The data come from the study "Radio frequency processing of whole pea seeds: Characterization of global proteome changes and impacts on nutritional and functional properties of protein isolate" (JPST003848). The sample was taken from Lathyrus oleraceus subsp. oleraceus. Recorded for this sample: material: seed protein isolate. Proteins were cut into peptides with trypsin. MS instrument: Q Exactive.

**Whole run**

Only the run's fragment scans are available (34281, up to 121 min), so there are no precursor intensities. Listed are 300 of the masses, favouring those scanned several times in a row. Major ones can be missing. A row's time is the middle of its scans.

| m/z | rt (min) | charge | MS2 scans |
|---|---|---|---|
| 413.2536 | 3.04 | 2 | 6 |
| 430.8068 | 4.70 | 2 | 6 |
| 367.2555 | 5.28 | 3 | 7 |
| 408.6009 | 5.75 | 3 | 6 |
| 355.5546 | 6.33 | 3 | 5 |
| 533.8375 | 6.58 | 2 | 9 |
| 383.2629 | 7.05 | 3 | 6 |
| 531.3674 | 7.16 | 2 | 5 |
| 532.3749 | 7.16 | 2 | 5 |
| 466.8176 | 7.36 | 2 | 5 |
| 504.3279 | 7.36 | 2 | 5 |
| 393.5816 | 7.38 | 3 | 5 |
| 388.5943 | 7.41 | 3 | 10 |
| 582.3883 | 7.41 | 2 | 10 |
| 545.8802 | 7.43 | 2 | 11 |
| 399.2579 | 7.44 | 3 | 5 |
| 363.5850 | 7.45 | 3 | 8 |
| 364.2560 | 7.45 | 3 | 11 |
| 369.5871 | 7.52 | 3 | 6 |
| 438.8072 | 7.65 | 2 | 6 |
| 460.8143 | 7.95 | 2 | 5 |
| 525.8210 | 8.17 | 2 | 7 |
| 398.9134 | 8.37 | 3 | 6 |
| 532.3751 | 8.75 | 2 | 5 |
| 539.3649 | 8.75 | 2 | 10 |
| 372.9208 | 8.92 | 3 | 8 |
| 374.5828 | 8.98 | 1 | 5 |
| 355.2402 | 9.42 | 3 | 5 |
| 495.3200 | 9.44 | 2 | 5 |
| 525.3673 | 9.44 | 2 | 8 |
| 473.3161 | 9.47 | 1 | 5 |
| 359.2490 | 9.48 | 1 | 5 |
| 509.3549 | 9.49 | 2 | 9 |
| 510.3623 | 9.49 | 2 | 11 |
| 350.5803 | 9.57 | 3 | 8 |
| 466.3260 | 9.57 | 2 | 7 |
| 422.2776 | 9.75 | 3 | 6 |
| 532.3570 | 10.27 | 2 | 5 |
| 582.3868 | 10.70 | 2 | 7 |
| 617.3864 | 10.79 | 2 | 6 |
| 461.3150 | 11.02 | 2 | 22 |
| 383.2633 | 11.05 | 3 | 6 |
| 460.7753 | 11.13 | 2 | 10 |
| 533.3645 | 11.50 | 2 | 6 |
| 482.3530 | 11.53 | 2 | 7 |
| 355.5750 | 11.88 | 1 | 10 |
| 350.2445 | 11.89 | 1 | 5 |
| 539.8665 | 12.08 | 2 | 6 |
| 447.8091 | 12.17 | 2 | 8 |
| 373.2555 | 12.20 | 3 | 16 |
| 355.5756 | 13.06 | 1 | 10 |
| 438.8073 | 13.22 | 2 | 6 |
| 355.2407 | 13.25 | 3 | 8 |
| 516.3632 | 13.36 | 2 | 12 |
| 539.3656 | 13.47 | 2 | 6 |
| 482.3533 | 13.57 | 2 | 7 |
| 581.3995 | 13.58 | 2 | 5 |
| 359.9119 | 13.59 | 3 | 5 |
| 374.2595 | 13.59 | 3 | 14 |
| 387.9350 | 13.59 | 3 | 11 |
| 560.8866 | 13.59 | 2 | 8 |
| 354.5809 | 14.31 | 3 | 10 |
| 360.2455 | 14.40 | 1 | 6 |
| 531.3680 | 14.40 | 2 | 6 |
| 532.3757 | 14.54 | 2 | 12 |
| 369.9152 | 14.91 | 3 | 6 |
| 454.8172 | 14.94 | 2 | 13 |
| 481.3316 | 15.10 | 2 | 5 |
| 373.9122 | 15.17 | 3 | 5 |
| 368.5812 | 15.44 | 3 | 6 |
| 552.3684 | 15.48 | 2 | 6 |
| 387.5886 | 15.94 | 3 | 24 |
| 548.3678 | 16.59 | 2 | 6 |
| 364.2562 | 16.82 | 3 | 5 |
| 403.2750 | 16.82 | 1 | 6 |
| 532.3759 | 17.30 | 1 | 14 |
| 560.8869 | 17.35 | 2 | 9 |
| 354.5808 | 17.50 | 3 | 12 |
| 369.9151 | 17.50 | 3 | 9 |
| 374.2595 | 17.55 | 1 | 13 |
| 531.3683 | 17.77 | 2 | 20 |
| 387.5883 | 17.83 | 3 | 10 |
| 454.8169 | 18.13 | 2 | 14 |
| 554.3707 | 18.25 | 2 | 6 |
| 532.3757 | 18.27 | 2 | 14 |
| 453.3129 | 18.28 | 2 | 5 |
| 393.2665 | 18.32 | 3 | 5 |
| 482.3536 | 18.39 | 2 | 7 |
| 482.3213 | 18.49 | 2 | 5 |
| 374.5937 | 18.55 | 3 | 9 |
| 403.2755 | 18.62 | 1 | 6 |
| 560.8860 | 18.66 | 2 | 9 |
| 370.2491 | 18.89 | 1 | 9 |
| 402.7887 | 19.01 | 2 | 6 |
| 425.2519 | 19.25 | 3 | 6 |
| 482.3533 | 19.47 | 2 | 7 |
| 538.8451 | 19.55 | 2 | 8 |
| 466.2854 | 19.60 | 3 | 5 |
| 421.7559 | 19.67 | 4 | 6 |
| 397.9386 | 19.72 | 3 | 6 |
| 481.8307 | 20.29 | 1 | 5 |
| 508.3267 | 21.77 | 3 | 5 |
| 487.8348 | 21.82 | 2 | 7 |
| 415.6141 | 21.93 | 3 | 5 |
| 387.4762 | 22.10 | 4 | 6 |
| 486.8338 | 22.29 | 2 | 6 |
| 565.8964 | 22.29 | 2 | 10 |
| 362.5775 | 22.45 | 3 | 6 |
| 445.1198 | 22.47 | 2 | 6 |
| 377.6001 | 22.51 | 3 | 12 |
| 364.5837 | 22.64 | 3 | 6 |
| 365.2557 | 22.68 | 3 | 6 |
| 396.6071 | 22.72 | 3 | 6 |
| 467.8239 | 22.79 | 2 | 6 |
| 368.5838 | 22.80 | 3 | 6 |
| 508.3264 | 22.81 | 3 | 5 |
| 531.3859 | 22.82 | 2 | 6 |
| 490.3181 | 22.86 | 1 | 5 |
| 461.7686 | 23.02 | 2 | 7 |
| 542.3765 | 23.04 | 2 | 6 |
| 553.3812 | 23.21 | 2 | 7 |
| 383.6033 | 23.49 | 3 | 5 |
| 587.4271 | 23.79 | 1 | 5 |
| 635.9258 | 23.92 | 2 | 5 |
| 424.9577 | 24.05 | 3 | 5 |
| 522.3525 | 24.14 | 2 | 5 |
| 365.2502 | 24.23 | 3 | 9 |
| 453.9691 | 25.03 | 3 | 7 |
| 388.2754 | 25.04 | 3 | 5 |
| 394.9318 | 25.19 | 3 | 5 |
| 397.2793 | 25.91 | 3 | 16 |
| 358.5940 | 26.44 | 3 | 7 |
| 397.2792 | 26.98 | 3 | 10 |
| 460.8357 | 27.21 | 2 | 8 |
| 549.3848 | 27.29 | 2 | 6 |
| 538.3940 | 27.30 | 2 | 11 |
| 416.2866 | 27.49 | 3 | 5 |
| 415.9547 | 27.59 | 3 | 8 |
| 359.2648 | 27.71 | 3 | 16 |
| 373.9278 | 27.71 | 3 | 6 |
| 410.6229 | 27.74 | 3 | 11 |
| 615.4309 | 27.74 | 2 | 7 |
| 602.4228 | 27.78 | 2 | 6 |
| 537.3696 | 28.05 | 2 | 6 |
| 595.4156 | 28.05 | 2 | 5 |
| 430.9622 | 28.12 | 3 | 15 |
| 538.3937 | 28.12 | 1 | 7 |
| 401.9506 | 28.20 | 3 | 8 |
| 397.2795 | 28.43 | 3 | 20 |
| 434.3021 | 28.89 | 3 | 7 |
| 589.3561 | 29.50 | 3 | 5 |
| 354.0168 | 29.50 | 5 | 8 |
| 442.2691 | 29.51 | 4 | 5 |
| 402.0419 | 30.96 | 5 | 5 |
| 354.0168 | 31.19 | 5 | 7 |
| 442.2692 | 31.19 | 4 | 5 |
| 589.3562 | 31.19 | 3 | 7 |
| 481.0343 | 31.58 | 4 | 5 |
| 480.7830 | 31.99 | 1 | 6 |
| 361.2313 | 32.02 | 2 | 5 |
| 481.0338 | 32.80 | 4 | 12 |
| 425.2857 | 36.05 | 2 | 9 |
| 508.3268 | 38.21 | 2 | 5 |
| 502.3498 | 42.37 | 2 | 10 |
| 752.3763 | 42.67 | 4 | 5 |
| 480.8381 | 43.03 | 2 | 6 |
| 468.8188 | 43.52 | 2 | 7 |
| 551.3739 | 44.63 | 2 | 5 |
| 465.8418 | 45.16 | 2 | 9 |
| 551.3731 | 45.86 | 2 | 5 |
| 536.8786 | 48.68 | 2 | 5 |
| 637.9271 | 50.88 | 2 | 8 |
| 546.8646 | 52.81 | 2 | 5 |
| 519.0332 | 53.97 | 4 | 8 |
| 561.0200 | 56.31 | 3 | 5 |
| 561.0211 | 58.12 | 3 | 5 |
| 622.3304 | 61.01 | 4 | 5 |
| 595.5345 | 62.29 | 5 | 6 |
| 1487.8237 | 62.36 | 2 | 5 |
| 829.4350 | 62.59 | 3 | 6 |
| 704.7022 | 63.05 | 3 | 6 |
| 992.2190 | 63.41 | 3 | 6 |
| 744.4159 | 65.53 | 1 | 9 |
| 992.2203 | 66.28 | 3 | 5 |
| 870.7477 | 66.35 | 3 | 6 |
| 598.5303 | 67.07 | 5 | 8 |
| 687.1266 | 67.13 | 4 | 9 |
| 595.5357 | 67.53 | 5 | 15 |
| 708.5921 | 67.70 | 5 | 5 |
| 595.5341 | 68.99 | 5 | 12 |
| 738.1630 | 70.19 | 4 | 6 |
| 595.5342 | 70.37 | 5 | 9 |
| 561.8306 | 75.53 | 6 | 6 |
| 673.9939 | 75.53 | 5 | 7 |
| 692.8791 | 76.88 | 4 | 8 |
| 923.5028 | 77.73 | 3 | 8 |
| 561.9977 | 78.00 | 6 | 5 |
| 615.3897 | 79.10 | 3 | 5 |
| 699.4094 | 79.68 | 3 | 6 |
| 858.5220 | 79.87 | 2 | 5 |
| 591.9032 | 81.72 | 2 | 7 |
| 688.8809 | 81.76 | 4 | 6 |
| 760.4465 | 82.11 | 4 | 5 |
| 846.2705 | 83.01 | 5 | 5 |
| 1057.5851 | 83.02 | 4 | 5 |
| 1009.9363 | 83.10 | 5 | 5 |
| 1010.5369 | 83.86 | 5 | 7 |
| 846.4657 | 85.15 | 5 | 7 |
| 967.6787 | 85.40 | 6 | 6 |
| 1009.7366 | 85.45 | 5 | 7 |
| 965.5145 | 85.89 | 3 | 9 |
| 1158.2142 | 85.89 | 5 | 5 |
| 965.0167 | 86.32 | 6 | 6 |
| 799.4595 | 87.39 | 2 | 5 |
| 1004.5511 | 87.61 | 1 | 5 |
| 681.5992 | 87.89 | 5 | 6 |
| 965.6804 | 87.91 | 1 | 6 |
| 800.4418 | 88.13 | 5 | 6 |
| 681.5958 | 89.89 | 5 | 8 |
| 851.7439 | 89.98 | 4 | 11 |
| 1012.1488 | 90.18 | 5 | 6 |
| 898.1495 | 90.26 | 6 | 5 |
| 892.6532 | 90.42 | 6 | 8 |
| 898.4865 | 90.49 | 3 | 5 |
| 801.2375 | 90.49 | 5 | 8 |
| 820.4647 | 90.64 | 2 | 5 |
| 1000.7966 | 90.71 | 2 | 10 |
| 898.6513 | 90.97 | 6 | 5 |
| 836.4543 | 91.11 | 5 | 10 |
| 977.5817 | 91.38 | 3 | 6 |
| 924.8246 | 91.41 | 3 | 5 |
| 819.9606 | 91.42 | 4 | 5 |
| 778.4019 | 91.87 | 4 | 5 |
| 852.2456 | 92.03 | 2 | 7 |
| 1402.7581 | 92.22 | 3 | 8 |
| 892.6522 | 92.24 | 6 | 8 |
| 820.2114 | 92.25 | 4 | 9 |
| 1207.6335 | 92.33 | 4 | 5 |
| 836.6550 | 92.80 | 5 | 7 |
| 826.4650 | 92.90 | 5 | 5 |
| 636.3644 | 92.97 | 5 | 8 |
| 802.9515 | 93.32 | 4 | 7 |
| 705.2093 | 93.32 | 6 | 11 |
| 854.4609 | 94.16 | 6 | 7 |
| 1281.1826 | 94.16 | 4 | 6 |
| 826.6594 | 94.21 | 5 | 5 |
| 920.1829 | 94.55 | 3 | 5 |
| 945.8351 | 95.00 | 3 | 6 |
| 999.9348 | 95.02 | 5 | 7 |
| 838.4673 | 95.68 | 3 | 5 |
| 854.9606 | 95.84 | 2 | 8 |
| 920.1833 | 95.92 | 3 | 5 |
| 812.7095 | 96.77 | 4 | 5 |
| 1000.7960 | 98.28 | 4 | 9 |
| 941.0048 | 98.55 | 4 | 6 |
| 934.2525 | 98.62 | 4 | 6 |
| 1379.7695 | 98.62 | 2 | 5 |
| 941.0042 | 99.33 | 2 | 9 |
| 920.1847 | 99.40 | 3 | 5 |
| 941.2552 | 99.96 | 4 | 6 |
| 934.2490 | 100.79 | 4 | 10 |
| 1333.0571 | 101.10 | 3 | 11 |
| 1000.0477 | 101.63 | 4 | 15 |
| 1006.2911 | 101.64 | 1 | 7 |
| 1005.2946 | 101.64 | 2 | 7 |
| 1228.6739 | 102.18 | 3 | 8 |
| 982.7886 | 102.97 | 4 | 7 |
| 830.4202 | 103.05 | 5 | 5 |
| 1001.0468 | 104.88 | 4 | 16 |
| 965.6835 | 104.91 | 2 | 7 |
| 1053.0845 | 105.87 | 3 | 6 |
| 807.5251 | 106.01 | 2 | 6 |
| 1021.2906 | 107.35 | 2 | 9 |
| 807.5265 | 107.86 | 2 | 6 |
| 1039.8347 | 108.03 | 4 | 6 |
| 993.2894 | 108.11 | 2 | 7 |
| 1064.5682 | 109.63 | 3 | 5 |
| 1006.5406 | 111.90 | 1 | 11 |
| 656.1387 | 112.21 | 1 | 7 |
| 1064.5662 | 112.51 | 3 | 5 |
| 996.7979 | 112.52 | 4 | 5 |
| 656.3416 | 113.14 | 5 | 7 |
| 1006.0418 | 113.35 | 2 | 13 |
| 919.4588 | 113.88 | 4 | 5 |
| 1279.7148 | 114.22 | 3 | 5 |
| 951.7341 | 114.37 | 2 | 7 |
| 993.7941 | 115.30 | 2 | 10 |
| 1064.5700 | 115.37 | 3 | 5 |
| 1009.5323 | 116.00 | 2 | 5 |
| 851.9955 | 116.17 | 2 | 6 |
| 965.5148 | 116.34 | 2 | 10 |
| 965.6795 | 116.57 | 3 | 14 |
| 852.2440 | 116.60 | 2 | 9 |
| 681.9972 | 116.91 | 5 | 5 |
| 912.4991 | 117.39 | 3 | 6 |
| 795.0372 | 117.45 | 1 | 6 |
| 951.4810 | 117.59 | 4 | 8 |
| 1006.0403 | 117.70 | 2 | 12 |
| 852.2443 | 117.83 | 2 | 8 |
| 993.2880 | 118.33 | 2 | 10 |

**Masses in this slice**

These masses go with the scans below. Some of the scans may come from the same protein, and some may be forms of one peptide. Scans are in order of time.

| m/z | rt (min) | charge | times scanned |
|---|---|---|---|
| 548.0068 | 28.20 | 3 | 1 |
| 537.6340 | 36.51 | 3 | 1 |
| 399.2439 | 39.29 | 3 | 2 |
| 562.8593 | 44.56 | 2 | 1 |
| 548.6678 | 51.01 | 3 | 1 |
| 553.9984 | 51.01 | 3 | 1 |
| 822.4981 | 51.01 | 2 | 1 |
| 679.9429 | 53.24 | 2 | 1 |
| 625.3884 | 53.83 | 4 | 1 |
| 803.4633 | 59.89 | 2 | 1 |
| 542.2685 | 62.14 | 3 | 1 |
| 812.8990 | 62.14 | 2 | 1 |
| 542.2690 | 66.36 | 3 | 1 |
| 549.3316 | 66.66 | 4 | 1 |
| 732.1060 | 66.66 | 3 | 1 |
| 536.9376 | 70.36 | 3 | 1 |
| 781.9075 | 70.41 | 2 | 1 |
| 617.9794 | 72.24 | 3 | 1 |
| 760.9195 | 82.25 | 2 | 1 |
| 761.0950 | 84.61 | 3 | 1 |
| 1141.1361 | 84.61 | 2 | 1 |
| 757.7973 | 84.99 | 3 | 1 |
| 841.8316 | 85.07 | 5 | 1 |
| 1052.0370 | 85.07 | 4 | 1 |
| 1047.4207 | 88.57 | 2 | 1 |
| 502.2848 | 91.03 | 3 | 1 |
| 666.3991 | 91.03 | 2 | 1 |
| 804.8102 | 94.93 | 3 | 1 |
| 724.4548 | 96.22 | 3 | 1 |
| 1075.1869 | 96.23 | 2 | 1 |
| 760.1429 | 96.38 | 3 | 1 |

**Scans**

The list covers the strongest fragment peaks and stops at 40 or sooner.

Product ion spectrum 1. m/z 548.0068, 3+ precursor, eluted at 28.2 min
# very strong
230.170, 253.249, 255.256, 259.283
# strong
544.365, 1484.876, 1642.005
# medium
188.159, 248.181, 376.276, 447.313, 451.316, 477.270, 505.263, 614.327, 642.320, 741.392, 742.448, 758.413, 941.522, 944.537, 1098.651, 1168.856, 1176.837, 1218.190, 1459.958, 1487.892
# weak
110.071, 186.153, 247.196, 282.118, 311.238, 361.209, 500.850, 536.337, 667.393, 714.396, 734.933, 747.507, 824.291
Best candidate: (tmt)-MGSHVK(tmt)PAK(tmt) (almost certain, 99%)
From: VOC domain-containing protein (KIW84_075951, A0A9D4VV01)
Fragment annotation: 110.071 -> imm. H | 230.170 -> tag ion | 282.118 -> internal GSH | 361.209 -> b1 | 376.276 -> y1 | 447.313 -> y2 | 451.316 -> y4 2+ | 477.270 -> a3 | 500.850 -> y5 2+ | 505.263 -> b3 | 544.365 -> y3 | 614.327 -> a4 | 642.320 -> b4 | 741.392 -> b5 | 1098.651 -> b6 | 1642.005 -> precursor

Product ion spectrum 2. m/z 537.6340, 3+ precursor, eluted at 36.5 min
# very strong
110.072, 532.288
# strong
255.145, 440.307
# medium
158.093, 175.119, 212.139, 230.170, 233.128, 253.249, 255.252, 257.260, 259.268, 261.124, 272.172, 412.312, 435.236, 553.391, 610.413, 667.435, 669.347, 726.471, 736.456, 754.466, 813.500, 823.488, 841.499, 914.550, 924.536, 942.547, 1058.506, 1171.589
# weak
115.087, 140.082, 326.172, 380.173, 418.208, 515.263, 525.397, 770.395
Best candidate: (tmt)-PILGGSSTHPYPR (almost certain, 99%)
From: Seed linoleate 9S-lipoxygenase-2 (LOX1.2, P14856)
Fragment annotation: 110.072 -> imm. H | 158.093 -> y1-NH3 | 175.119 -> y1 | 230.170 -> tag ion | 233.128 -> internal PY-CO | 255.145 -> y2-NH3 | 261.124 -> internal PY | 272.172 -> y2 | 412.312 -> a2 | 418.208 -> y3-NH3 | 435.236 -> y3 | 440.307 -> b2 | 515.263 -> y4-NH3 | 525.397 -> a3 | 532.288 -> y4 | 553.391 -> b3 | 610.413 -> b4 | 667.435 -> b5 | 669.347 -> y5 | 726.471 -> a6 | 736.456 -> b6-H2O | 754.466 -> b6 | 770.395 -> y6 | 813.500 -> a7 | 823.488 -> b7-H2O | 841.499 -> b7 | 914.550 -> a8 | 924.536 -> b8-H2O | 942.547 -> b8 | 1058.506 -> y10 | 1171.589 -> y11

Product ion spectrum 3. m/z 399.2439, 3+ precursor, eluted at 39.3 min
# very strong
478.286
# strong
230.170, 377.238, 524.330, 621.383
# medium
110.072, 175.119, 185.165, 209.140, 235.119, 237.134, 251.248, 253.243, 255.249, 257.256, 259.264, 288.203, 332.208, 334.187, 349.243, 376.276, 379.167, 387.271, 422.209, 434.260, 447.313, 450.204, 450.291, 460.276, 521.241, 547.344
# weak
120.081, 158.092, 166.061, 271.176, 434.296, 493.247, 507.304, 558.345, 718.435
Best candidate: (tmt)-FTPPHVIR (almost certain, 99%)
From: Seed linoleate 9S-lipoxygenase-2 (LOX1.2, P14856)
Fragment annotation: 110.072 -> imm. H | 120.081 -> imm. F | 158.092 -> y1-NH3 | 175.119 -> y1 | 209.140 -> internal HV-CO | 230.170 -> tag ion | 235.119 -> internal PH | 237.134 -> internal HV | 271.176 -> y2-NH3 | 288.203 -> y2 | 334.187 -> internal PHV | 349.243 -> a1 | 377.238 -> b1 | 387.271 -> y3 | 450.291 -> a2 | 460.276 -> b2-H2O | 478.286 -> b2 | 507.304 -> y4-NH3 | 524.330 -> y4 | 547.344 -> a3 | 621.383 -> y5 | 718.435 -> y6

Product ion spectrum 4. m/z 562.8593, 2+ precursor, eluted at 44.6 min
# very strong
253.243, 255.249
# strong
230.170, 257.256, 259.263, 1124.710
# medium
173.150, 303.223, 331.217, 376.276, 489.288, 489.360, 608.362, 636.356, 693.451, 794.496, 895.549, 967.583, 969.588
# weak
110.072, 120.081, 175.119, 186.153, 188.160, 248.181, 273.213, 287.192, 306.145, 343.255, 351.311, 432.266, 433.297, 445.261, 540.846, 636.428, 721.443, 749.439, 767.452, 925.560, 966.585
Best candidate: not identified

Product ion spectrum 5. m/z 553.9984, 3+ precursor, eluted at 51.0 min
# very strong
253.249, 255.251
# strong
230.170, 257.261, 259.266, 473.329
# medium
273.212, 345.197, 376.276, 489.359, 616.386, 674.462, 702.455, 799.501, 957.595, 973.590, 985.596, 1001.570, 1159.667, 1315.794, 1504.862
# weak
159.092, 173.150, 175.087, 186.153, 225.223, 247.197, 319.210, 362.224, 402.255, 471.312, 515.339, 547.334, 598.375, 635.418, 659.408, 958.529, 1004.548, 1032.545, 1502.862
Best candidate: (tmt)-DK(tmt)PW(ox)WPK(tmt) (more likely than not, 65%); or (tmt)-DK(tmt)P(ox)WWPK(tmt) (less likely, 10%)
The site of the modification is ambiguous.
From: Seed linoleate 9S-lipoxygenase-2 (LOX1.2, P14856), if the peptide is right
Fragment annotation for the leading candidate: 159.092 -> imm. W | 230.170 -> tag ion | 345.197 -> b1 | 376.276 -> y1 | 473.329 -> y2 | 659.408 -> y3 | 674.462 -> a2 | 702.455 -> b2 | 799.501 -> b3 | 958.529 -> y5 | 1315.794 -> y6

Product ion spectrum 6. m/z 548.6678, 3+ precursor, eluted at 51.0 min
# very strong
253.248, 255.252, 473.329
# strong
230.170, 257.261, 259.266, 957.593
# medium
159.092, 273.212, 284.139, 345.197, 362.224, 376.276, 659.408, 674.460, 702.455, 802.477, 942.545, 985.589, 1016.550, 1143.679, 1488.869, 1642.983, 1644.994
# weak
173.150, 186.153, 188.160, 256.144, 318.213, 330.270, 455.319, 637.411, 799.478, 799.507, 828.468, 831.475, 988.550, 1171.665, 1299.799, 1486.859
Best candidate: (tmt)-DK(tmt)PWWPK(tmt) (almost certain, 99%)
From: Seed linoleate 9S-lipoxygenase-2 (LOX1.2, P14856)
Fragment annotation: 159.092 -> imm. W | 230.170 -> tag ion | 345.197 -> b1 | 376.276 -> y1 | 455.319 -> y2-H2O | 473.329 -> y2 | 659.408 -> y3 | 674.460 -> a2 | 702.455 -> b2 | 799.507 -> b3 | 828.468 -> y4-NH3 | 942.545 -> y5 | 957.593 -> a4 | 985.589 -> b4 | 1143.679 -> a5 | 1171.665 -> b5 | 1299.799 -> y6

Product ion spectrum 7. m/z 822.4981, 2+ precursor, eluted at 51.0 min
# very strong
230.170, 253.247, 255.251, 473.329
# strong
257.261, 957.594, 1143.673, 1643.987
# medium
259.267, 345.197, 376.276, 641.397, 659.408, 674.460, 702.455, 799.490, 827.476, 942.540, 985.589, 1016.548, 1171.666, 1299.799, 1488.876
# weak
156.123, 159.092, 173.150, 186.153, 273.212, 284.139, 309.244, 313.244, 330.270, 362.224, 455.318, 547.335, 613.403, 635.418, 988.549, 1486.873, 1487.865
Same neutral mass as scan 6, in a different charge state and at about the same time. Recurring here: that scan's b2, b4, b5, y1, y2, y3, y5 and y6.
Best candidate: (tmt)-DK(tmt)PWWPK(tmt) (almost certain, 99%)
From: Seed linoleate 9S-lipoxygenase-2 (LOX1.2, P14856)
Fragment annotation: 159.092 -> imm. W | 230.170 -> tag ion | 345.197 -> b1 | 376.276 -> y1 | 455.318 -> y2-H2O | 473.329 -> y2 | 641.397 -> y3-H2O | 659.408 -> y3 | 674.460 -> a2 | 702.455 -> b2 | 827.476 -> y4-H2O | 942.540 -> y5 | 957.594 -> a4 | 985.589 -> b4 | 1143.673 -> a5 | 1171.666 -> b5 | 1299.799 -> y6 | 1643.987 -> precursor

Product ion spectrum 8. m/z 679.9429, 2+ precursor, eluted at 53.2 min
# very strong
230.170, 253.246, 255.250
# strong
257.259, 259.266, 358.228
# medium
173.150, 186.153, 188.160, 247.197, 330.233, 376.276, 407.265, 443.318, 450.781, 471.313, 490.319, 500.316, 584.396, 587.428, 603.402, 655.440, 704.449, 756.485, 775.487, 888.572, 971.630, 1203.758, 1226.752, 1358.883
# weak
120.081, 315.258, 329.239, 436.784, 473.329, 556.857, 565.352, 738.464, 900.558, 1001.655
Best candidate: (tmt)-QLLATINK(tmt) (almost certain, 99%)
From: Methionine aminopeptidase 2 (KIW84_065744, A0A9D5A7U2)
Fragment annotation: 230.170 -> tag ion | 330.233 -> a1 | 358.228 -> b1 | 376.276 -> y1 | 443.318 -> a2 | 471.313 -> b2 | 490.319 -> y2 | 584.396 -> b3 | 603.402 -> y3 | 655.440 -> b4 | 704.449 -> y4 | 738.464 -> b5-H2O | 756.485 -> b5 | 775.487 -> y5 | 888.572 -> y6 | 1001.655 -> y7 | 1358.883 -> precursor

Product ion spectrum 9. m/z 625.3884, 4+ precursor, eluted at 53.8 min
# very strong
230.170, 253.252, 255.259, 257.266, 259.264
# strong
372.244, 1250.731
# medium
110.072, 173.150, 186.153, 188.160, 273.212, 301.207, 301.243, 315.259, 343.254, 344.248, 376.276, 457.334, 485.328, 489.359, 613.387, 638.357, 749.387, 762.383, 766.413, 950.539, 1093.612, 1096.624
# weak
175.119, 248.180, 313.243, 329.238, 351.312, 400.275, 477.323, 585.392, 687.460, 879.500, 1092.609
Best candidate: unidentified

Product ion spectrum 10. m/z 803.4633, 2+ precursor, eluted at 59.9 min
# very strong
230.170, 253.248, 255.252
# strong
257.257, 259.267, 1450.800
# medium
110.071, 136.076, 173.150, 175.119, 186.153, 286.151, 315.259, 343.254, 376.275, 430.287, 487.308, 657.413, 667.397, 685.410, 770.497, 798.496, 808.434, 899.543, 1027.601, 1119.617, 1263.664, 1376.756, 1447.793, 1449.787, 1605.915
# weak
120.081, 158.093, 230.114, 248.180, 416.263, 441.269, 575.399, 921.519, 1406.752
Best candidate: (tmt)-LSGPTLTQYLQR (almost certain, 99%)
From: Protein disulfide-isomerase 5-2 (KIW84_065079, A0A9D4WEF3)
Fragment annotation: 136.076 -> imm. Y | 158.093 -> y1-NH3 | 175.119 -> y1 | 230.170 -> tag ion | 286.151 -> y2-NH3 | 315.259 -> a1 | 343.254 -> b1 | 416.263 -> y3 | 430.287 -> b2 | 487.308 -> b3 | 657.413 -> a5 | 667.397 -> b5-H2O | 685.410 -> b5 | 770.497 -> a6 | 798.496 -> b6 | 808.434 -> y6 | 899.543 -> b7 | 921.519 -> y7 | 1027.601 -> b8 | 1119.617 -> y9 | 1263.664 -> y11 | 1605.915 -> precursor

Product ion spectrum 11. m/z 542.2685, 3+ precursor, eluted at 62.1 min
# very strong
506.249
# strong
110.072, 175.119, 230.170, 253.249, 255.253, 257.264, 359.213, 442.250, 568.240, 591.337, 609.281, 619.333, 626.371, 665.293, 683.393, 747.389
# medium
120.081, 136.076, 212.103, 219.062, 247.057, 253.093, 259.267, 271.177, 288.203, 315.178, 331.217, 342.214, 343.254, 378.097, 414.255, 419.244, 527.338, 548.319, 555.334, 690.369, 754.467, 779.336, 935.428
Best candidate: [+229.1629]-EM[+15.9949]LAGVNPC[+45.9877]MIR (highly likely, 90%)
From: Seed linoleate 9S-lipoxygenase-2 (LOX1.2, P14856)
Fragment annotation: 175.119 -> y1 | 212.103 -> internal NP | 219.062 -> internal PC[+45.9877]-CO | 230.170 -> tag ion | 247.057 -> internal PC[+45.9877] | 271.177 -> y2-NH3 | 288.203 -> y2 | 331.217 -> a1 | 359.213 -> b1 | 378.097 -> internal PC[+45.9877]M | 419.244 -> y3 | 442.250 -> b2-CH4SO | 506.249 -> b2 | 555.334 -> b3-CH4SO | 568.240 -> y4 | 591.337 -> a3 | 619.333 -> b3 | 626.371 -> b4-CH4SO | 665.293 -> y5 | 683.393 -> b5-CH4SO | 690.369 -> b4 | 747.389 -> b5 | 779.336 -> y6 | 935.428 -> y8

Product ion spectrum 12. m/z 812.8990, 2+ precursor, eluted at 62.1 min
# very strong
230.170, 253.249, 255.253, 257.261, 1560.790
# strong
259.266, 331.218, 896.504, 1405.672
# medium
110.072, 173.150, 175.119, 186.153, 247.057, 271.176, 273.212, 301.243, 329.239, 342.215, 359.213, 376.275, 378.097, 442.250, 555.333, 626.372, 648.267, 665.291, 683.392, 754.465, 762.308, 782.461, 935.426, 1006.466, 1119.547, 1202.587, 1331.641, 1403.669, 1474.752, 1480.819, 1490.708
Same neutral mass as scan 11, at another charge and at about the same time. Shared peaks include scan 11's b1, y1, y5 and y8.
Best candidate: [+229.1629]-EM[+15.9949]LAGVNPC[+45.9877]MIR (highly likely, 90%)
From: Seed linoleate 9S-lipoxygenase-2 (LOX1.2, P14856)
Fragment annotation: 175.119 -> y1 | 230.170 -> tag ion | 271.176 -> y2-NH3 | 331.218 -> a1 | 359.213 -> b1 | 442.250 -> b2-CH4SO | 555.333 -> b3-CH4SO | 626.372 -> b4-CH4SO | 648.267 -> y5-NH3 | 665.291 -> y5 | 683.392 -> b5-CH4SO | 762.308 -> y6-NH3 | 782.461 -> b6-CH4SO | 896.504 -> b7-CH4SO | 935.426 -> y8 | 1006.466 -> y9 | 1119.547 -> y10 | 1202.587 -> y11-CH4SO

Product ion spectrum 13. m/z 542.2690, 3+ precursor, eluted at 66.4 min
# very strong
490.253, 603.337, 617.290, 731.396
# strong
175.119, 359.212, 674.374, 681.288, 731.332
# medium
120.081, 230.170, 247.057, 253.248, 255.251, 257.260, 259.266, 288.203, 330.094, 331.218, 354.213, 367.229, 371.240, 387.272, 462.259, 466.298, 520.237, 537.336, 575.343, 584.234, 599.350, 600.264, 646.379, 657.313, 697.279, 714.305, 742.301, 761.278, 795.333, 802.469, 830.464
The same precursor as scan 11, but 4 min later. A modification may sit on another residue here, which would move the fragments between the two sites. Shared peaks include that scan's b1, y1 and y2.
Best candidate: [+229.1629]-EMLAGVNPC[+45.9877]M[+15.9949]IR (highly likely, 90%)
From: Seed linoleate 9S-lipoxygenase-2 (LOX1.2, P14856)
Fragment annotation: 175.119 -> y1 | 230.170 -> tag ion | 247.057 -> internal PC[+45.9877] | 288.203 -> y2 | 331.218 -> a1 | 359.212 -> b1 | 371.240 -> y3-CH4SO | 462.259 -> a2 | 490.253 -> b2 | 520.237 -> y4-CH4SO | 575.343 -> a3 | 584.234 -> y4 | 603.337 -> b3 | 617.290 -> y5-CH4SO | 646.379 -> a4 | 674.374 -> b4 | 681.288 -> y5 | 731.332 -> y6-CH4SO | 731.396 -> b5 | 795.333 -> y6 | 802.469 -> a6 | 830.464 -> b6

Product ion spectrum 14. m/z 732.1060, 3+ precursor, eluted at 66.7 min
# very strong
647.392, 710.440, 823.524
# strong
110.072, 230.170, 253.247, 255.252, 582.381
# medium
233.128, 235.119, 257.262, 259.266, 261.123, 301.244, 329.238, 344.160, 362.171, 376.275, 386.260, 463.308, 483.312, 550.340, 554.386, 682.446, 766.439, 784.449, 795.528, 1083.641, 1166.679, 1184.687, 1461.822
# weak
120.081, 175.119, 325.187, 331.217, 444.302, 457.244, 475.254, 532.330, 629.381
Best candidate: (tmt)-VGPVQLPYTLLHPSSK(tmt) (almost certain, 99%)
From: Seed linoleate 9S-lipoxygenase-2 (LOX1.2, P14856)
Fragment annotation: 110.072 -> imm. H | 230.170 -> tag ion | 233.128 -> internal PY-CO | 235.119 -> internal HP | 261.123 -> internal PY | 301.244 -> a1 | 325.187 -> internal PVQ | 329.238 -> b1 | 344.160 -> internal PYT-H2O | 362.171 -> internal PYT | 376.275 -> y1 | 386.260 -> b2 | 463.308 -> y2 | 475.254 -> internal LPYT | 483.312 -> b3 | 532.330 -> y3-H2O | 550.340 -> y3 | 554.386 -> a4 | 582.381 -> b4 | 629.381 -> y4-H2O | 647.392 -> y4 | 682.446 -> a5 | 710.440 -> b5 | 766.439 -> y5-H2O | 784.449 -> y5 | 795.528 -> a6 | 823.524 -> b6 | 1083.641 -> b8 | 1166.679 -> b9-H2O | 1184.687 -> b9

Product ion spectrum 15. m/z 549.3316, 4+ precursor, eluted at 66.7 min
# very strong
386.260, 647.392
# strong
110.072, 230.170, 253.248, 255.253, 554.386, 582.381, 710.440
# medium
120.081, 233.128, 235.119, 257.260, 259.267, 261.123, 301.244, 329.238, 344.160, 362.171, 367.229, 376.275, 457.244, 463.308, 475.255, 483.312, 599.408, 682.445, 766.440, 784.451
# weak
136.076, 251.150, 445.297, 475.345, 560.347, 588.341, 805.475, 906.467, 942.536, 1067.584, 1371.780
Same neutral mass as scan 14, in a different charge state and at about the same time. Recurring here: scan 14's b2, b3, b4, b5, y1, y2, y4 and y5.
Best candidate: (tmt)-VGPVQLPYTLLHPSSK(tmt) (almost certain, 99%)
From: Seed linoleate 9S-lipoxygenase-2 (LOX1.2, P14856)
Fragment annotation: 110.072 -> imm. H | 136.076 -> imm. Y | 230.170 -> tag ion | 233.128 -> internal PY-CO | 235.119 -> internal HP | 251.150 -> internal LH | 261.123 -> internal PY | 301.244 -> a1 | 329.238 -> b1 | 344.160 -> internal PYT-H2O | 362.171 -> internal PYT | 376.275 -> y1 | 386.260 -> b2 | 445.297 -> y2-H2O | 463.308 -> y2 | 475.255 -> internal LPYT | 483.312 -> b3 | 554.386 -> a4 | 582.381 -> b4 | 588.341 -> internal PYTLL | 647.392 -> y4 | 682.445 -> a5 | 710.440 -> b5 | 766.440 -> y5-H2O | 784.451 -> y5 | 1371.780 -> y10

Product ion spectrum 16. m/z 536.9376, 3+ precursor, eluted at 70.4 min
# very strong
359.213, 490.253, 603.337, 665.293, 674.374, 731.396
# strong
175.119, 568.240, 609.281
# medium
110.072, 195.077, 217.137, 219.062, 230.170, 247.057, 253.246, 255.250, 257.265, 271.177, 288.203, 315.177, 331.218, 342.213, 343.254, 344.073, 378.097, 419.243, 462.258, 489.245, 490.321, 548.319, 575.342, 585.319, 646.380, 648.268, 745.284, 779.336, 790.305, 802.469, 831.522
Relative to scan 12, this peptide measures about 15.99 Da lighter. Shared peaks include scan 12's b1, y1 and y5.
Best candidate: [+229.1629]-EMLAGVNPC[+45.9877]MIR (highly likely, 90%)
From: Seed linoleate 9S-lipoxygenase-2 (LOX1.2, P14856)
Fragment annotation: 175.119 -> y1 | 219.062 -> internal PC[+45.9877]-CO | 230.170 -> tag ion | 247.057 -> internal PC[+45.9877] | 271.177 -> y2-NH3 | 288.203 -> y2 | 331.218 -> a1 | 359.213 -> b1 | 378.097 -> internal PC[+45.9877]M | 419.243 -> y3 | 462.258 -> a2 | 490.253 -> b2 | 568.240 -> y4 | 575.342 -> a3 | 603.337 -> b3 | 646.380 -> a4 | 648.268 -> y5-NH3 | 665.293 -> y5 | 674.374 -> b4 | 731.396 -> b5 | 779.336 -> y6

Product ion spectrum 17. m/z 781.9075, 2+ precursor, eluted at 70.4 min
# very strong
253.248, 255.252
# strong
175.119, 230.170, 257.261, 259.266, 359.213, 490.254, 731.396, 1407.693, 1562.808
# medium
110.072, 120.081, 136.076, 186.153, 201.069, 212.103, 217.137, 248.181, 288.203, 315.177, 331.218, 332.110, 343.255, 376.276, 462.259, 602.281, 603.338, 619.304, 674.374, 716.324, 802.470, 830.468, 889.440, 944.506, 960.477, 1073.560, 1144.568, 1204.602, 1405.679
Relative to scan 16, the neutral mass is about 45.99 Da lighter. Recurring here: that scan's b1, b2, b3, b4, b5, y1 and y2. Moved by the same mass: that scan's y5 to 619.304.
Best candidate: [+229.1629]-EMLAGVNPCMIR (highly likely, 90%)
From: Seed linoleate 9S-lipoxygenase-2 (LOX1.2, P14856)
Fragment annotation: 175.119 -> y1 | 230.170 -> tag ion | 288.203 -> y2 | 331.218 -> a1 | 332.110 -> internal PCM | 359.213 -> b1 | 462.259 -> a2 | 490.254 -> b2 | 602.281 -> y5-NH3 | 603.338 -> b3 | 619.304 -> y5 | 674.374 -> b4 | 716.324 -> y6-NH3 | 731.396 -> b5 | 802.470 -> a6 | 830.468 -> b6 | 889.440 -> y8 | 944.506 -> b7 | 960.477 -> y9 | 1073.560 -> y10 | 1144.568 -> b9 | 1204.602 -> y11 | 1562.808 -> precursor

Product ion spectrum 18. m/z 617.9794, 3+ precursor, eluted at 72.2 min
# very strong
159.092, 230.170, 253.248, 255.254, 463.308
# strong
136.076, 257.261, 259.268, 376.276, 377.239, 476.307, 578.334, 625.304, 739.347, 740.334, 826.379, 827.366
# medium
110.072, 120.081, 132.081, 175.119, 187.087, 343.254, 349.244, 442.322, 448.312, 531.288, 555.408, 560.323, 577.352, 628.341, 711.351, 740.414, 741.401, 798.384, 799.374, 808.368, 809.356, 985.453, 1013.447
Best candidate: [+229.1629]-FVC[+45.9877]N[+0.9840]SWVYNSK[+229.1629] (about even, 60%); or [+229.1629]-FVC[+45.9877]NSWVYN[+0.9840]SK[+229.1629] (less likely, 15%)
The site of the modification is ambiguous.
From: Seed linoleate 9S-lipoxygenase-2 (LOX1.2, P14856), if the peptide is right
Fragment annotation for the leading candidate: 120.081 -> imm. F | 136.076 -> imm. Y | 159.092 -> imm. W | 230.170 -> tag ion | 349.244 -> a1 | 376.276 -> y1 | 377.239 -> b1 | 448.312 -> a2 | 463.308 -> y2 | 476.307 -> b2 | 560.323 -> y3-NH3 | 577.352 -> y3 | 625.304 -> b3 | 740.334 -> b4 | 740.414 -> y4 | 799.374 -> a5 | 809.356 -> b5-H2O | 827.366 -> b5 | 985.453 -> a6 | 1013.447 -> b6

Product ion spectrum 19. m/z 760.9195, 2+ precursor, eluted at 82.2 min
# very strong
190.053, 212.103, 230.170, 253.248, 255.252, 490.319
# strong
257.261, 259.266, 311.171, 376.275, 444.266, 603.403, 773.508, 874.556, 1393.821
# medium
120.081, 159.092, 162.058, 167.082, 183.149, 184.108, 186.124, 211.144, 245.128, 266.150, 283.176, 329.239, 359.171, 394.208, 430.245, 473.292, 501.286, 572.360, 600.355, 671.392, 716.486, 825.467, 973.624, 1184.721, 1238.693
Best candidate: (ac)-M(ox)FPNVTGLLNK(tmt) (almost certain, 99%)
From: Seed linoleate 9S-lipoxygenase-2 (LOX1.2, P14856)
Fragment annotation: 120.081 -> imm. F | 162.058 -> a1 | 190.053 -> b1 | 230.170 -> tag ion | 311.171 -> internal PNV | 359.171 -> internal FPN | 376.275 -> y1 | 473.292 -> y2-NH3 | 490.319 -> y2 | 603.403 -> y3 | 716.486 -> y4 | 773.508 -> y5 | 874.556 -> y6 | 973.624 -> y7 | 1184.721 -> y9

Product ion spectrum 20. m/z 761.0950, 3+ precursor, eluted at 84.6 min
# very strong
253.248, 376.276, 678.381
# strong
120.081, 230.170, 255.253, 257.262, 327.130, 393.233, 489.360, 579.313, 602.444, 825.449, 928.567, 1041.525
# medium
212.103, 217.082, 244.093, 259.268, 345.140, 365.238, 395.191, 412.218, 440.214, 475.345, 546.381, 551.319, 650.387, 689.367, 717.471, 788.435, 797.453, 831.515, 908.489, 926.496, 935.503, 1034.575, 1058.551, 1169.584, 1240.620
Best candidate: (tmt)-YWVFTDQALPNDLIK(tmt) (almost certain, 99%)
From: Seed linoleate 9S-lipoxygenase-2 (LOX1.2, P14856)
Fragment annotation: 120.081 -> imm. F | 212.103 -> internal PN | 217.082 -> internal TD | 230.170 -> tag ion | 244.093 -> internal DQ | 327.130 -> internal PND | 345.140 -> internal TDQ | 365.238 -> a1 | 376.276 -> y1 | 393.233 -> b1 | 440.214 -> internal LPND | 489.360 -> y2 | 551.319 -> a2 | 579.313 -> b2 | 602.444 -> y3 | 650.387 -> a3 | 678.381 -> b3 | 717.471 -> y4 | 797.453 -> a4 | 825.449 -> b4 | 831.515 -> y5 | 908.489 -> b5-H2O | 926.496 -> b5 | 928.567 -> y6 | 1041.525 -> b6 | 1169.584 -> b7 | 1240.620 -> b8

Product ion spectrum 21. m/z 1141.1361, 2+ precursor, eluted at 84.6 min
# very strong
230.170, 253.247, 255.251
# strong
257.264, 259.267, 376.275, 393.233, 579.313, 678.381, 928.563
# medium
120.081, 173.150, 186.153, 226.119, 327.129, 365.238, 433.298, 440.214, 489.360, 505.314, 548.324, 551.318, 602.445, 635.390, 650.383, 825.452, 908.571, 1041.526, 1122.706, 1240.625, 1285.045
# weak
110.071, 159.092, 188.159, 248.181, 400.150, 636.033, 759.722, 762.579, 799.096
The same neutral mass as scan 20, in a different charge state and at about the same time. Recurring here: scan 20's b3, b4, b6, b8, y1, y2, y3 and y6.
Best candidate: (tmt)-YWVFTDQALPNDLIK(tmt) (almost certain, 99%)
From: Seed linoleate 9S-lipoxygenase-2 (LOX1.2, P14856)
Fragment annotation: 120.081 -> imm. F | 159.092 -> imm. W | 230.170 -> tag ion | 327.129 -> internal PND | 365.238 -> a1 | 376.275 -> y1 | 393.233 -> b1 | 440.214 -> internal LPND | 489.360 -> y2 | 551.318 -> a2 | 579.313 -> b2 | 602.445 -> y3 | 650.383 -> a3 | 678.381 -> b3 | 825.452 -> b4 | 928.563 -> y6 | 1041.526 -> b6 | 1240.625 -> b8

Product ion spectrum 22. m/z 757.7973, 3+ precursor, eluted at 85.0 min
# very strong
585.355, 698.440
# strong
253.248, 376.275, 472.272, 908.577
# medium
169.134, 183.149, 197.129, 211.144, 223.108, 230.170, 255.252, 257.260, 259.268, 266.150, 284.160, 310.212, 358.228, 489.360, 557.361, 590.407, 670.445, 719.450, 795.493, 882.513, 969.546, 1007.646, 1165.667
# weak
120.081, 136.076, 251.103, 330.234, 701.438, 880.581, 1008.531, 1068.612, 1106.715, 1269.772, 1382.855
Best candidate: (tmt)-QNLIPLVVPVSYETLK(tmt) (almost certain, 99%)
From: Protein disulfide-isomerase 5-2 (KIW84_065079, A0A9D4WEF3)
Fragment annotation: 136.076 -> imm. Y | 169.134 -> internal VP-CO | 183.149 -> internal IP-CO | 197.129 -> internal VP | 211.144 -> internal IP | 223.108 -> internal SY-CO | 230.170 -> tag ion | 251.103 -> internal SY | 266.150 -> internal PVS-H2O | 284.160 -> internal PVS | 310.212 -> internal PLV | 330.234 -> a1 | 358.228 -> b1 | 376.275 -> y1 | 472.272 -> b2 | 489.360 -> y2 | 557.361 -> a3 | 585.355 -> b3 | 590.407 -> y3 | 670.445 -> a4 | 698.440 -> b4 | 701.438 -> y4-H2O | 719.450 -> y4 | 795.493 -> b5 | 880.581 -> a6 | 882.513 -> y5 | 908.577 -> b6 | 969.546 -> y6 | 1007.646 -> b7 | 1068.612 -> y7 | 1106.715 -> b8 | 1165.667 -> y8

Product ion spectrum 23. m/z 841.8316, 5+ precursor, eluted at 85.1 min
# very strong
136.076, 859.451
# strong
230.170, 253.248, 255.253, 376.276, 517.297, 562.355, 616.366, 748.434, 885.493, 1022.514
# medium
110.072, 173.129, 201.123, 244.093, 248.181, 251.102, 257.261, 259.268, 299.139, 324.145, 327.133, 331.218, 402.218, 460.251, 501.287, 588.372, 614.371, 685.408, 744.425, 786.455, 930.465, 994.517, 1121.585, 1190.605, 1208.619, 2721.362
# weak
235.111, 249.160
Best candidate: (tmt)-TWVQDYVSLYYATDNDIK(tmt)NDSELQHWWK(tmt) (highly likely, 90%)
From: Seed linoleate 9S-lipoxygenase-2 (LOX1.2, P14856)
Fragment annotation: 110.072 -> imm. H | 136.076 -> imm. Y | 173.129 -> internal SL-CO | 201.123 -> internal SL | 230.170 -> tag ion | 244.093 -> internal QD | 299.139 -> internal YY-CO | 324.145 -> internal HW | 327.133 -> internal YY | 331.218 -> b1 | 376.276 -> y1 | 517.297 -> b2 | 562.355 -> y2 | 588.372 -> a3 | 616.366 -> b3 | 744.425 -> b4 | 748.434 -> y3 | 859.451 -> b5 | 885.493 -> y4 | 994.517 -> a6 | 1022.514 -> b6 | 1121.585 -> b7 | 1190.605 -> b8-H2O | 1208.619 -> b8 | 2721.362 -> y18

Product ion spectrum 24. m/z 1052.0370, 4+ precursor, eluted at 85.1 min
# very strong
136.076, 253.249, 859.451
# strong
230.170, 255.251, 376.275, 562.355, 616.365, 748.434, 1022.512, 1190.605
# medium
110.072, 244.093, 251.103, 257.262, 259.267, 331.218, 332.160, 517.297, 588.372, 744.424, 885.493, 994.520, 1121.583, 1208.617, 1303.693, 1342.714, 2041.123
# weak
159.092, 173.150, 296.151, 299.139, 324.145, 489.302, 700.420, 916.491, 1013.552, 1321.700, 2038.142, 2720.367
Same neutral mass as scan 23, at another charge and at about the same time. The peaks in common include scan 23's b5, b6, b7, b8, y1, y2, y3 and y4.
Best candidate: (tmt)-TWVQDYVSLYYATDNDIK(tmt)NDSELQHWWK(tmt) (almost certain, 99%)
From: Seed linoleate 9S-lipoxygenase-2 (LOX1.2, P14856)
Fragment annotation: 110.072 -> imm. H | 136.076 -> imm. Y | 159.092 -> imm. W | 230.170 -> tag ion | 244.093 -> internal QD | 296.151 -> internal HW-CO | 324.145 -> internal HW | 331.218 -> b1 | 376.275 -> y1 | 489.302 -> a2 | 517.297 -> b2 | 562.355 -> y2 | 588.372 -> a3 | 616.365 -> b3 | 700.420 -> internal NDIK(tmt) | 744.424 -> b4 | 748.434 -> y3 | 859.451 -> b5 | 885.493 -> y4 | 994.520 -> a6 | 1013.552 -> y5 | 1022.512 -> b6 | 1121.583 -> b7 | 1190.605 -> b8-H2O | 1208.617 -> b8 | 1303.693 -> b9-H2O | 1321.700 -> b9 | 1342.714 -> y8

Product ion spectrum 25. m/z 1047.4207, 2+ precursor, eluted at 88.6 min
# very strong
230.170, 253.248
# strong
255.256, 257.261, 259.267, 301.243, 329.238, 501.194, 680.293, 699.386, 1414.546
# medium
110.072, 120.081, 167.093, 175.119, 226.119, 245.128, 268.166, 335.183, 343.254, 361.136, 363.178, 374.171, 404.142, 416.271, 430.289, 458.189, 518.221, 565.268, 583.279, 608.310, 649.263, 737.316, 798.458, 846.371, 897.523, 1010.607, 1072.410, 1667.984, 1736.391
Best candidate: no confident match

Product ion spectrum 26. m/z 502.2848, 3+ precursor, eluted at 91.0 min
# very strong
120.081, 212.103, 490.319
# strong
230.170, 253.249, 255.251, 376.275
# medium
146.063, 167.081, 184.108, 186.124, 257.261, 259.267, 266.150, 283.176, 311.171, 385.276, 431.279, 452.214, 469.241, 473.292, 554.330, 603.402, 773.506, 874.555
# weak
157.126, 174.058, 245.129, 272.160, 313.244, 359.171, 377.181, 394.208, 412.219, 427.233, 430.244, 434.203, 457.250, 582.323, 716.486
Compared with scan 19, the neutral mass is about 15.99 Da lighter. Recurring here: scan 19's y1, y2, y3, y4, y5 and y6. Moved by the same mass: that scan's b1 to 174.058.
Best candidate: (ac)-MFPNVTGLLNK(tmt) (almost certain, 99%)
From: Seed linoleate 9S-lipoxygenase-2 (LOX1.2, P14856)
Fragment annotation: 120.081 -> imm. F | 146.063 -> a1 | 174.058 -> b1 | 184.108 -> internal PN-CO | 212.103 -> internal PN | 230.170 -> tag ion | 245.129 -> internal FP | 272.160 -> internal TGL | 311.171 -> internal PNV | 359.171 -> internal FPN | 376.275 -> y1 | 412.219 -> internal PNVT | 469.241 -> internal PNVTG | 473.292 -> y2-NH3 | 490.319 -> y2 | 582.323 -> internal PNVTGL | 603.402 -> y3 | 716.486 -> y4 | 773.506 -> y5 | 874.555 -> y6

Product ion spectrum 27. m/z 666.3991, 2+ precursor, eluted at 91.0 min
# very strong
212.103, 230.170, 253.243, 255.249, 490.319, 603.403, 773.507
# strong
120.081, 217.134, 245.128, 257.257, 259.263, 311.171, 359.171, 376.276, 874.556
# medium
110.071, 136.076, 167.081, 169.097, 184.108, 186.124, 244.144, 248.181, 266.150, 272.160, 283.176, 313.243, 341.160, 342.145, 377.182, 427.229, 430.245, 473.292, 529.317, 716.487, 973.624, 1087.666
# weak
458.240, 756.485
Compared with scan 26, the neutral mass is about 173.05 Da lighter. The peaks in common include scan 26's y1, y2, y3, y4, y5 and y6.
Best candidate: FPNVTGLLNK(tmt) (almost certain, 99%)
From: Seed linoleate 9S-lipoxygenase-2 (LOX1.2, P14856)
Fragment annotation: 120.081 -> imm. F | 184.108 -> internal PN-CO | 212.103 -> internal PN | 217.134 -> a2 | 230.170 -> tag ion | 245.128 -> b2 | 272.160 -> internal TGL | 311.171 -> internal PNV | 341.160 -> b3-H2O | 342.145 -> b3-NH3 | 359.171 -> b3 | 376.276 -> y1 | 430.245 -> a4 | 458.240 -> b4 | 473.292 -> y2-NH3 | 490.319 -> y2 | 603.403 -> y3 | 716.487 -> y4 | 756.485 -> y5-NH3 | 773.507 -> y5 | 874.556 -> y6 | 973.624 -> y7 | 1087.666 -> y8

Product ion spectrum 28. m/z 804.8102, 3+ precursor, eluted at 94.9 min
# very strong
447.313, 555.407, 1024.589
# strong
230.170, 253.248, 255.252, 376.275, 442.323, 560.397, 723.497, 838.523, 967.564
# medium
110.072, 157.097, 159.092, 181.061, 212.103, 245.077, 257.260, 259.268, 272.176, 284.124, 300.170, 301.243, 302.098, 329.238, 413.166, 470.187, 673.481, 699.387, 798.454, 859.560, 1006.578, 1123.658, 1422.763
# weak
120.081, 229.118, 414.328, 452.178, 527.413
Best candidate: (tmt)-VILPADEGVESTIWLLAK(tmt) (almost certain, 99%)
From: Seed linoleate 9S-lipoxygenase-2 (LOX1.2, P14856)
Fragment annotation: 157.097 -> internal GV | 159.092 -> imm. W | 229.118 -> internal VE | 230.170 -> tag ion | 245.077 -> internal DE | 272.176 -> internal IW-CO | 284.124 -> internal PAD | 300.170 -> internal IW | 301.243 -> a1 | 302.098 -> internal DEG | 329.238 -> b1 | 376.275 -> y1 | 413.166 -> internal PADE | 414.328 -> a2 | 442.323 -> b2 | 447.313 -> y2 | 470.187 -> internal PADEG | 527.413 -> a3 | 555.407 -> b3 | 560.397 -> y3 | 673.481 -> y4 | 723.497 -> b5 | 838.523 -> b6 | 859.560 -> y5 | 967.564 -> b7 | 1006.578 -> b8-H2O | 1024.589 -> b8 | 1123.658 -> b9 | 1422.763 -> b12-H2O

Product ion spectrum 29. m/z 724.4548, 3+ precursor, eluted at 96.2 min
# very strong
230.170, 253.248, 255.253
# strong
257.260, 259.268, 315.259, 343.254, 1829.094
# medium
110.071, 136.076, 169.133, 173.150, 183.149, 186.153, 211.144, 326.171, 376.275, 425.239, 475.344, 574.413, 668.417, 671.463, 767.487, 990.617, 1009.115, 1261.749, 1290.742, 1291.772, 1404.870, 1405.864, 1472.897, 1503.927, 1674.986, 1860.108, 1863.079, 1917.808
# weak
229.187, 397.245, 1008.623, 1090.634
Best candidate: unassigned

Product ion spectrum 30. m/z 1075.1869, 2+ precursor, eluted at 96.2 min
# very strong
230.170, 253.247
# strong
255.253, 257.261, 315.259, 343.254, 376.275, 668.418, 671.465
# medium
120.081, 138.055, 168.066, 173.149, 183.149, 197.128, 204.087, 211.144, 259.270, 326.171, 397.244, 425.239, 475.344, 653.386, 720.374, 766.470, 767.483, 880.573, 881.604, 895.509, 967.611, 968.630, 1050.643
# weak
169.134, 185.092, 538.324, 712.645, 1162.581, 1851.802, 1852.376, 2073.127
Best candidate: (tmt)-LPLDVISTLSPLPVVK(tmt) (about even, 50%); or (tmt)-LPLDVISTISPLPVVK(tmt) (about even, 50%)
The I/L forms fit the peaks equally well.
From: Seed linoleate 9S-lipoxygenase-2 (LOX1.2, P14856)
Fragment annotation for the leading candidate: 230.170 -> tag ion | 315.259 -> a1 | 326.171 -> internal PLD | 343.254 -> b1 | 376.275 -> y1 | 425.239 -> internal PLDV | 475.344 -> y2 | 538.324 -> internal PLDVI | 668.418 -> b4 | 671.465 -> y4 | 767.483 -> b5 | 880.573 -> b6 | 881.604 -> y6 | 967.611 -> b7 | 968.630 -> y7 | 1050.643 -> b8-H2O

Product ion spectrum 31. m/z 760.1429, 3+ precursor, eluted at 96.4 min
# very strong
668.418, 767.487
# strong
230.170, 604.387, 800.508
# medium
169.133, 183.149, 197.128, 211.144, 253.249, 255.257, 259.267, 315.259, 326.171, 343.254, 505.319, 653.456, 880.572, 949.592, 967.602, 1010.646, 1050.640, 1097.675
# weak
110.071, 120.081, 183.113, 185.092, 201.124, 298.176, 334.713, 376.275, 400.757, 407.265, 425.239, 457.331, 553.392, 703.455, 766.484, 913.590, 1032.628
Best candidate: (tmt)-LPLDVISTLSPLPVVK(tmt)E (about even, 50%); or (tmt)-LPLDVISTISPLPVVK(tmt)E (about even, 50%)
The I/L forms fit the peaks equally well.
From: Seed linoleate 9S-lipoxygenase-2 (LOX1.2, P14856)
Fragment annotation for the leading candidate: 169.133 -> internal PV-CO | 183.113 -> internal IS-H2O | 183.149 -> internal PL-CO | 185.092 -> internal SP | 197.128 -> internal PV | 201.124 -> internal IS | 211.144 -> internal PL | 230.170 -> tag ion | 298.176 -> internal LSP | 315.259 -> a1 | 326.171 -> internal PLD | 343.254 -> b1 | 400.757 -> y5 2+ | 407.265 -> internal PLPV | 425.239 -> internal PLDV | 457.331 -> internal VK(tmt) | 505.319 -> y2 | 553.392 -> b3 | 604.387 -> y3 | 653.456 -> internal PVVK(tmt) | 668.418 -> b4 | 703.455 -> y4 | 767.487 -> b5 | 800.508 -> y5 | 880.572 -> b6 | 913.590 -> y6 | 949.592 -> b7-H2O | 967.602 -> b7 | 1010.646 -> y7 | 1050.640 -> b8-H2O | 1097.675 -> y8

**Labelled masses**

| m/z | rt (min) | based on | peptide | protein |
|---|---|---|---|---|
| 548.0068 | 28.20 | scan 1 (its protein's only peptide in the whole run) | (tmt)-MGSHVK(tmt)PAK(tmt) | VOC domain-containing protein (A0A9D4VV01) (rests on one peptide) |
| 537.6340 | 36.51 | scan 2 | (tmt)-PILGGSSTHPYPR | LOX1.2 |
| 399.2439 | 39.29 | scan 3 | (tmt)-FTPPHVIR | LOX1.2 |
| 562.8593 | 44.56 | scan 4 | unknown | - |
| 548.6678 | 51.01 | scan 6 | (tmt)-DK(tmt)PWWPK(tmt) | LOX1.2 |
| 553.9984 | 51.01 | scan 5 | (tmt)-DK(tmt)PW(ox)WPK(tmt) (uncertain) | LOX1.2, if the peptide is right |
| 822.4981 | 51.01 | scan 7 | (tmt)-DK(tmt)PWWPK(tmt) | LOX1.2 |
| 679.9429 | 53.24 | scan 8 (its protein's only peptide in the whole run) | (tmt)-QLLATINK(tmt) | Methionine aminopeptidase 2 (A0A9D5A7U2) (rests on one peptide) |
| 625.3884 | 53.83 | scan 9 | unknown | - |
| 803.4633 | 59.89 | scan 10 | (tmt)-LSGPTLTQYLQR | Protein disulfide-isomerase 5-2 (A0A9D4WEF3) |
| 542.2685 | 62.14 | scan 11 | [+229.1629]-EM[+15.9949]LAGVNPC[+45.9877]MIR | LOX1.2 |
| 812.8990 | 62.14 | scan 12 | [+229.1629]-EM[+15.9949]LAGVNPC[+45.9877]MIR | LOX1.2 |
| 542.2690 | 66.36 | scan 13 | [+229.1629]-EMLAGVNPC[+45.9877]M[+15.9949]IR | LOX1.2 |
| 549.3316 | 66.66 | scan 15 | (tmt)-VGPVQLPYTLLHPSSK(tmt) | LOX1.2 |
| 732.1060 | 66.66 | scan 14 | (tmt)-VGPVQLPYTLLHPSSK(tmt) | LOX1.2 |
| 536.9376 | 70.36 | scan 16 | [+229.1629]-EMLAGVNPC[+45.9877]MIR | LOX1.2 |
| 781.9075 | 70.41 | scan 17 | [+229.1629]-EMLAGVNPCMIR | LOX1.2 |
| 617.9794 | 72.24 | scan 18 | [+229.1629]-FVC[+45.9877]N[+0.9840]SWVYNSK[+229.1629] (uncertain) | LOX1.2, if the peptide is right |
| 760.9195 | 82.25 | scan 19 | (ac)-M(ox)FPNVTGLLNK(tmt) | LOX1.2 |
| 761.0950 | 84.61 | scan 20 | (tmt)-YWVFTDQALPNDLIK(tmt) | LOX1.2 |
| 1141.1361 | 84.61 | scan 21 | (tmt)-YWVFTDQALPNDLIK(tmt) | LOX1.2 |
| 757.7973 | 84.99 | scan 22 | (tmt)-QNLIPLVVPVSYETLK(tmt) | Protein disulfide-isomerase 5-2 (A0A9D4WEF3) |
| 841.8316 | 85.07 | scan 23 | (tmt)-TWVQDYVSLYYATDNDIK(tmt)NDSELQHWWK(tmt) | LOX1.2 |
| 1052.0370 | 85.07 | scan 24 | (tmt)-TWVQDYVSLYYATDNDIK(tmt)NDSELQHWWK(tmt) | LOX1.2 |
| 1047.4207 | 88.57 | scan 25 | unknown | - |
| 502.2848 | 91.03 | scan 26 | (ac)-MFPNVTGLLNK(tmt) | LOX1.2 |
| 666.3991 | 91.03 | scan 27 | FPNVTGLLNK(tmt) | LOX1.2 |
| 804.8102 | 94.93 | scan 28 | (tmt)-VILPADEGVESTIWLLAK(tmt) | LOX1.2 |
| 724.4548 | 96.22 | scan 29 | unknown | - |
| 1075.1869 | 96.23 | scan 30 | (tmt)-LPLDVISTLSPLPVVK(tmt) (I or L uncertain) | LOX1.2 |
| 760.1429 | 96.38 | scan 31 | (tmt)-LPLDVISTLSPLPVVK(tmt)E (I or L uncertain) | LOX1.2 |

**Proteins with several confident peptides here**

- Scans 2, 3, 6, 7, 11, 12, 13, 14, 15, 16, 17, 19, 20, 21, 23, 24, 26, 27, 28, 30 and 31: 12 peptides of Seed linoleate 9S-lipoxygenase-2 (LOX1.2, P14856). These scans cover residues 1-11, 230-242, 325-341, 353-360, 375-386, 491-508, 599-613, 649-676, 688-694 and 835-850 of its 864 residues. Scans 5 and 18 may belong here too.
- Scans 10 and 22: 2 peptides of Protein disulfide-isomerase 5-2 (KIW84_065079, A0A9D4WEF3). These scans cover residues 232-247 and 356-367 of its 431 residues.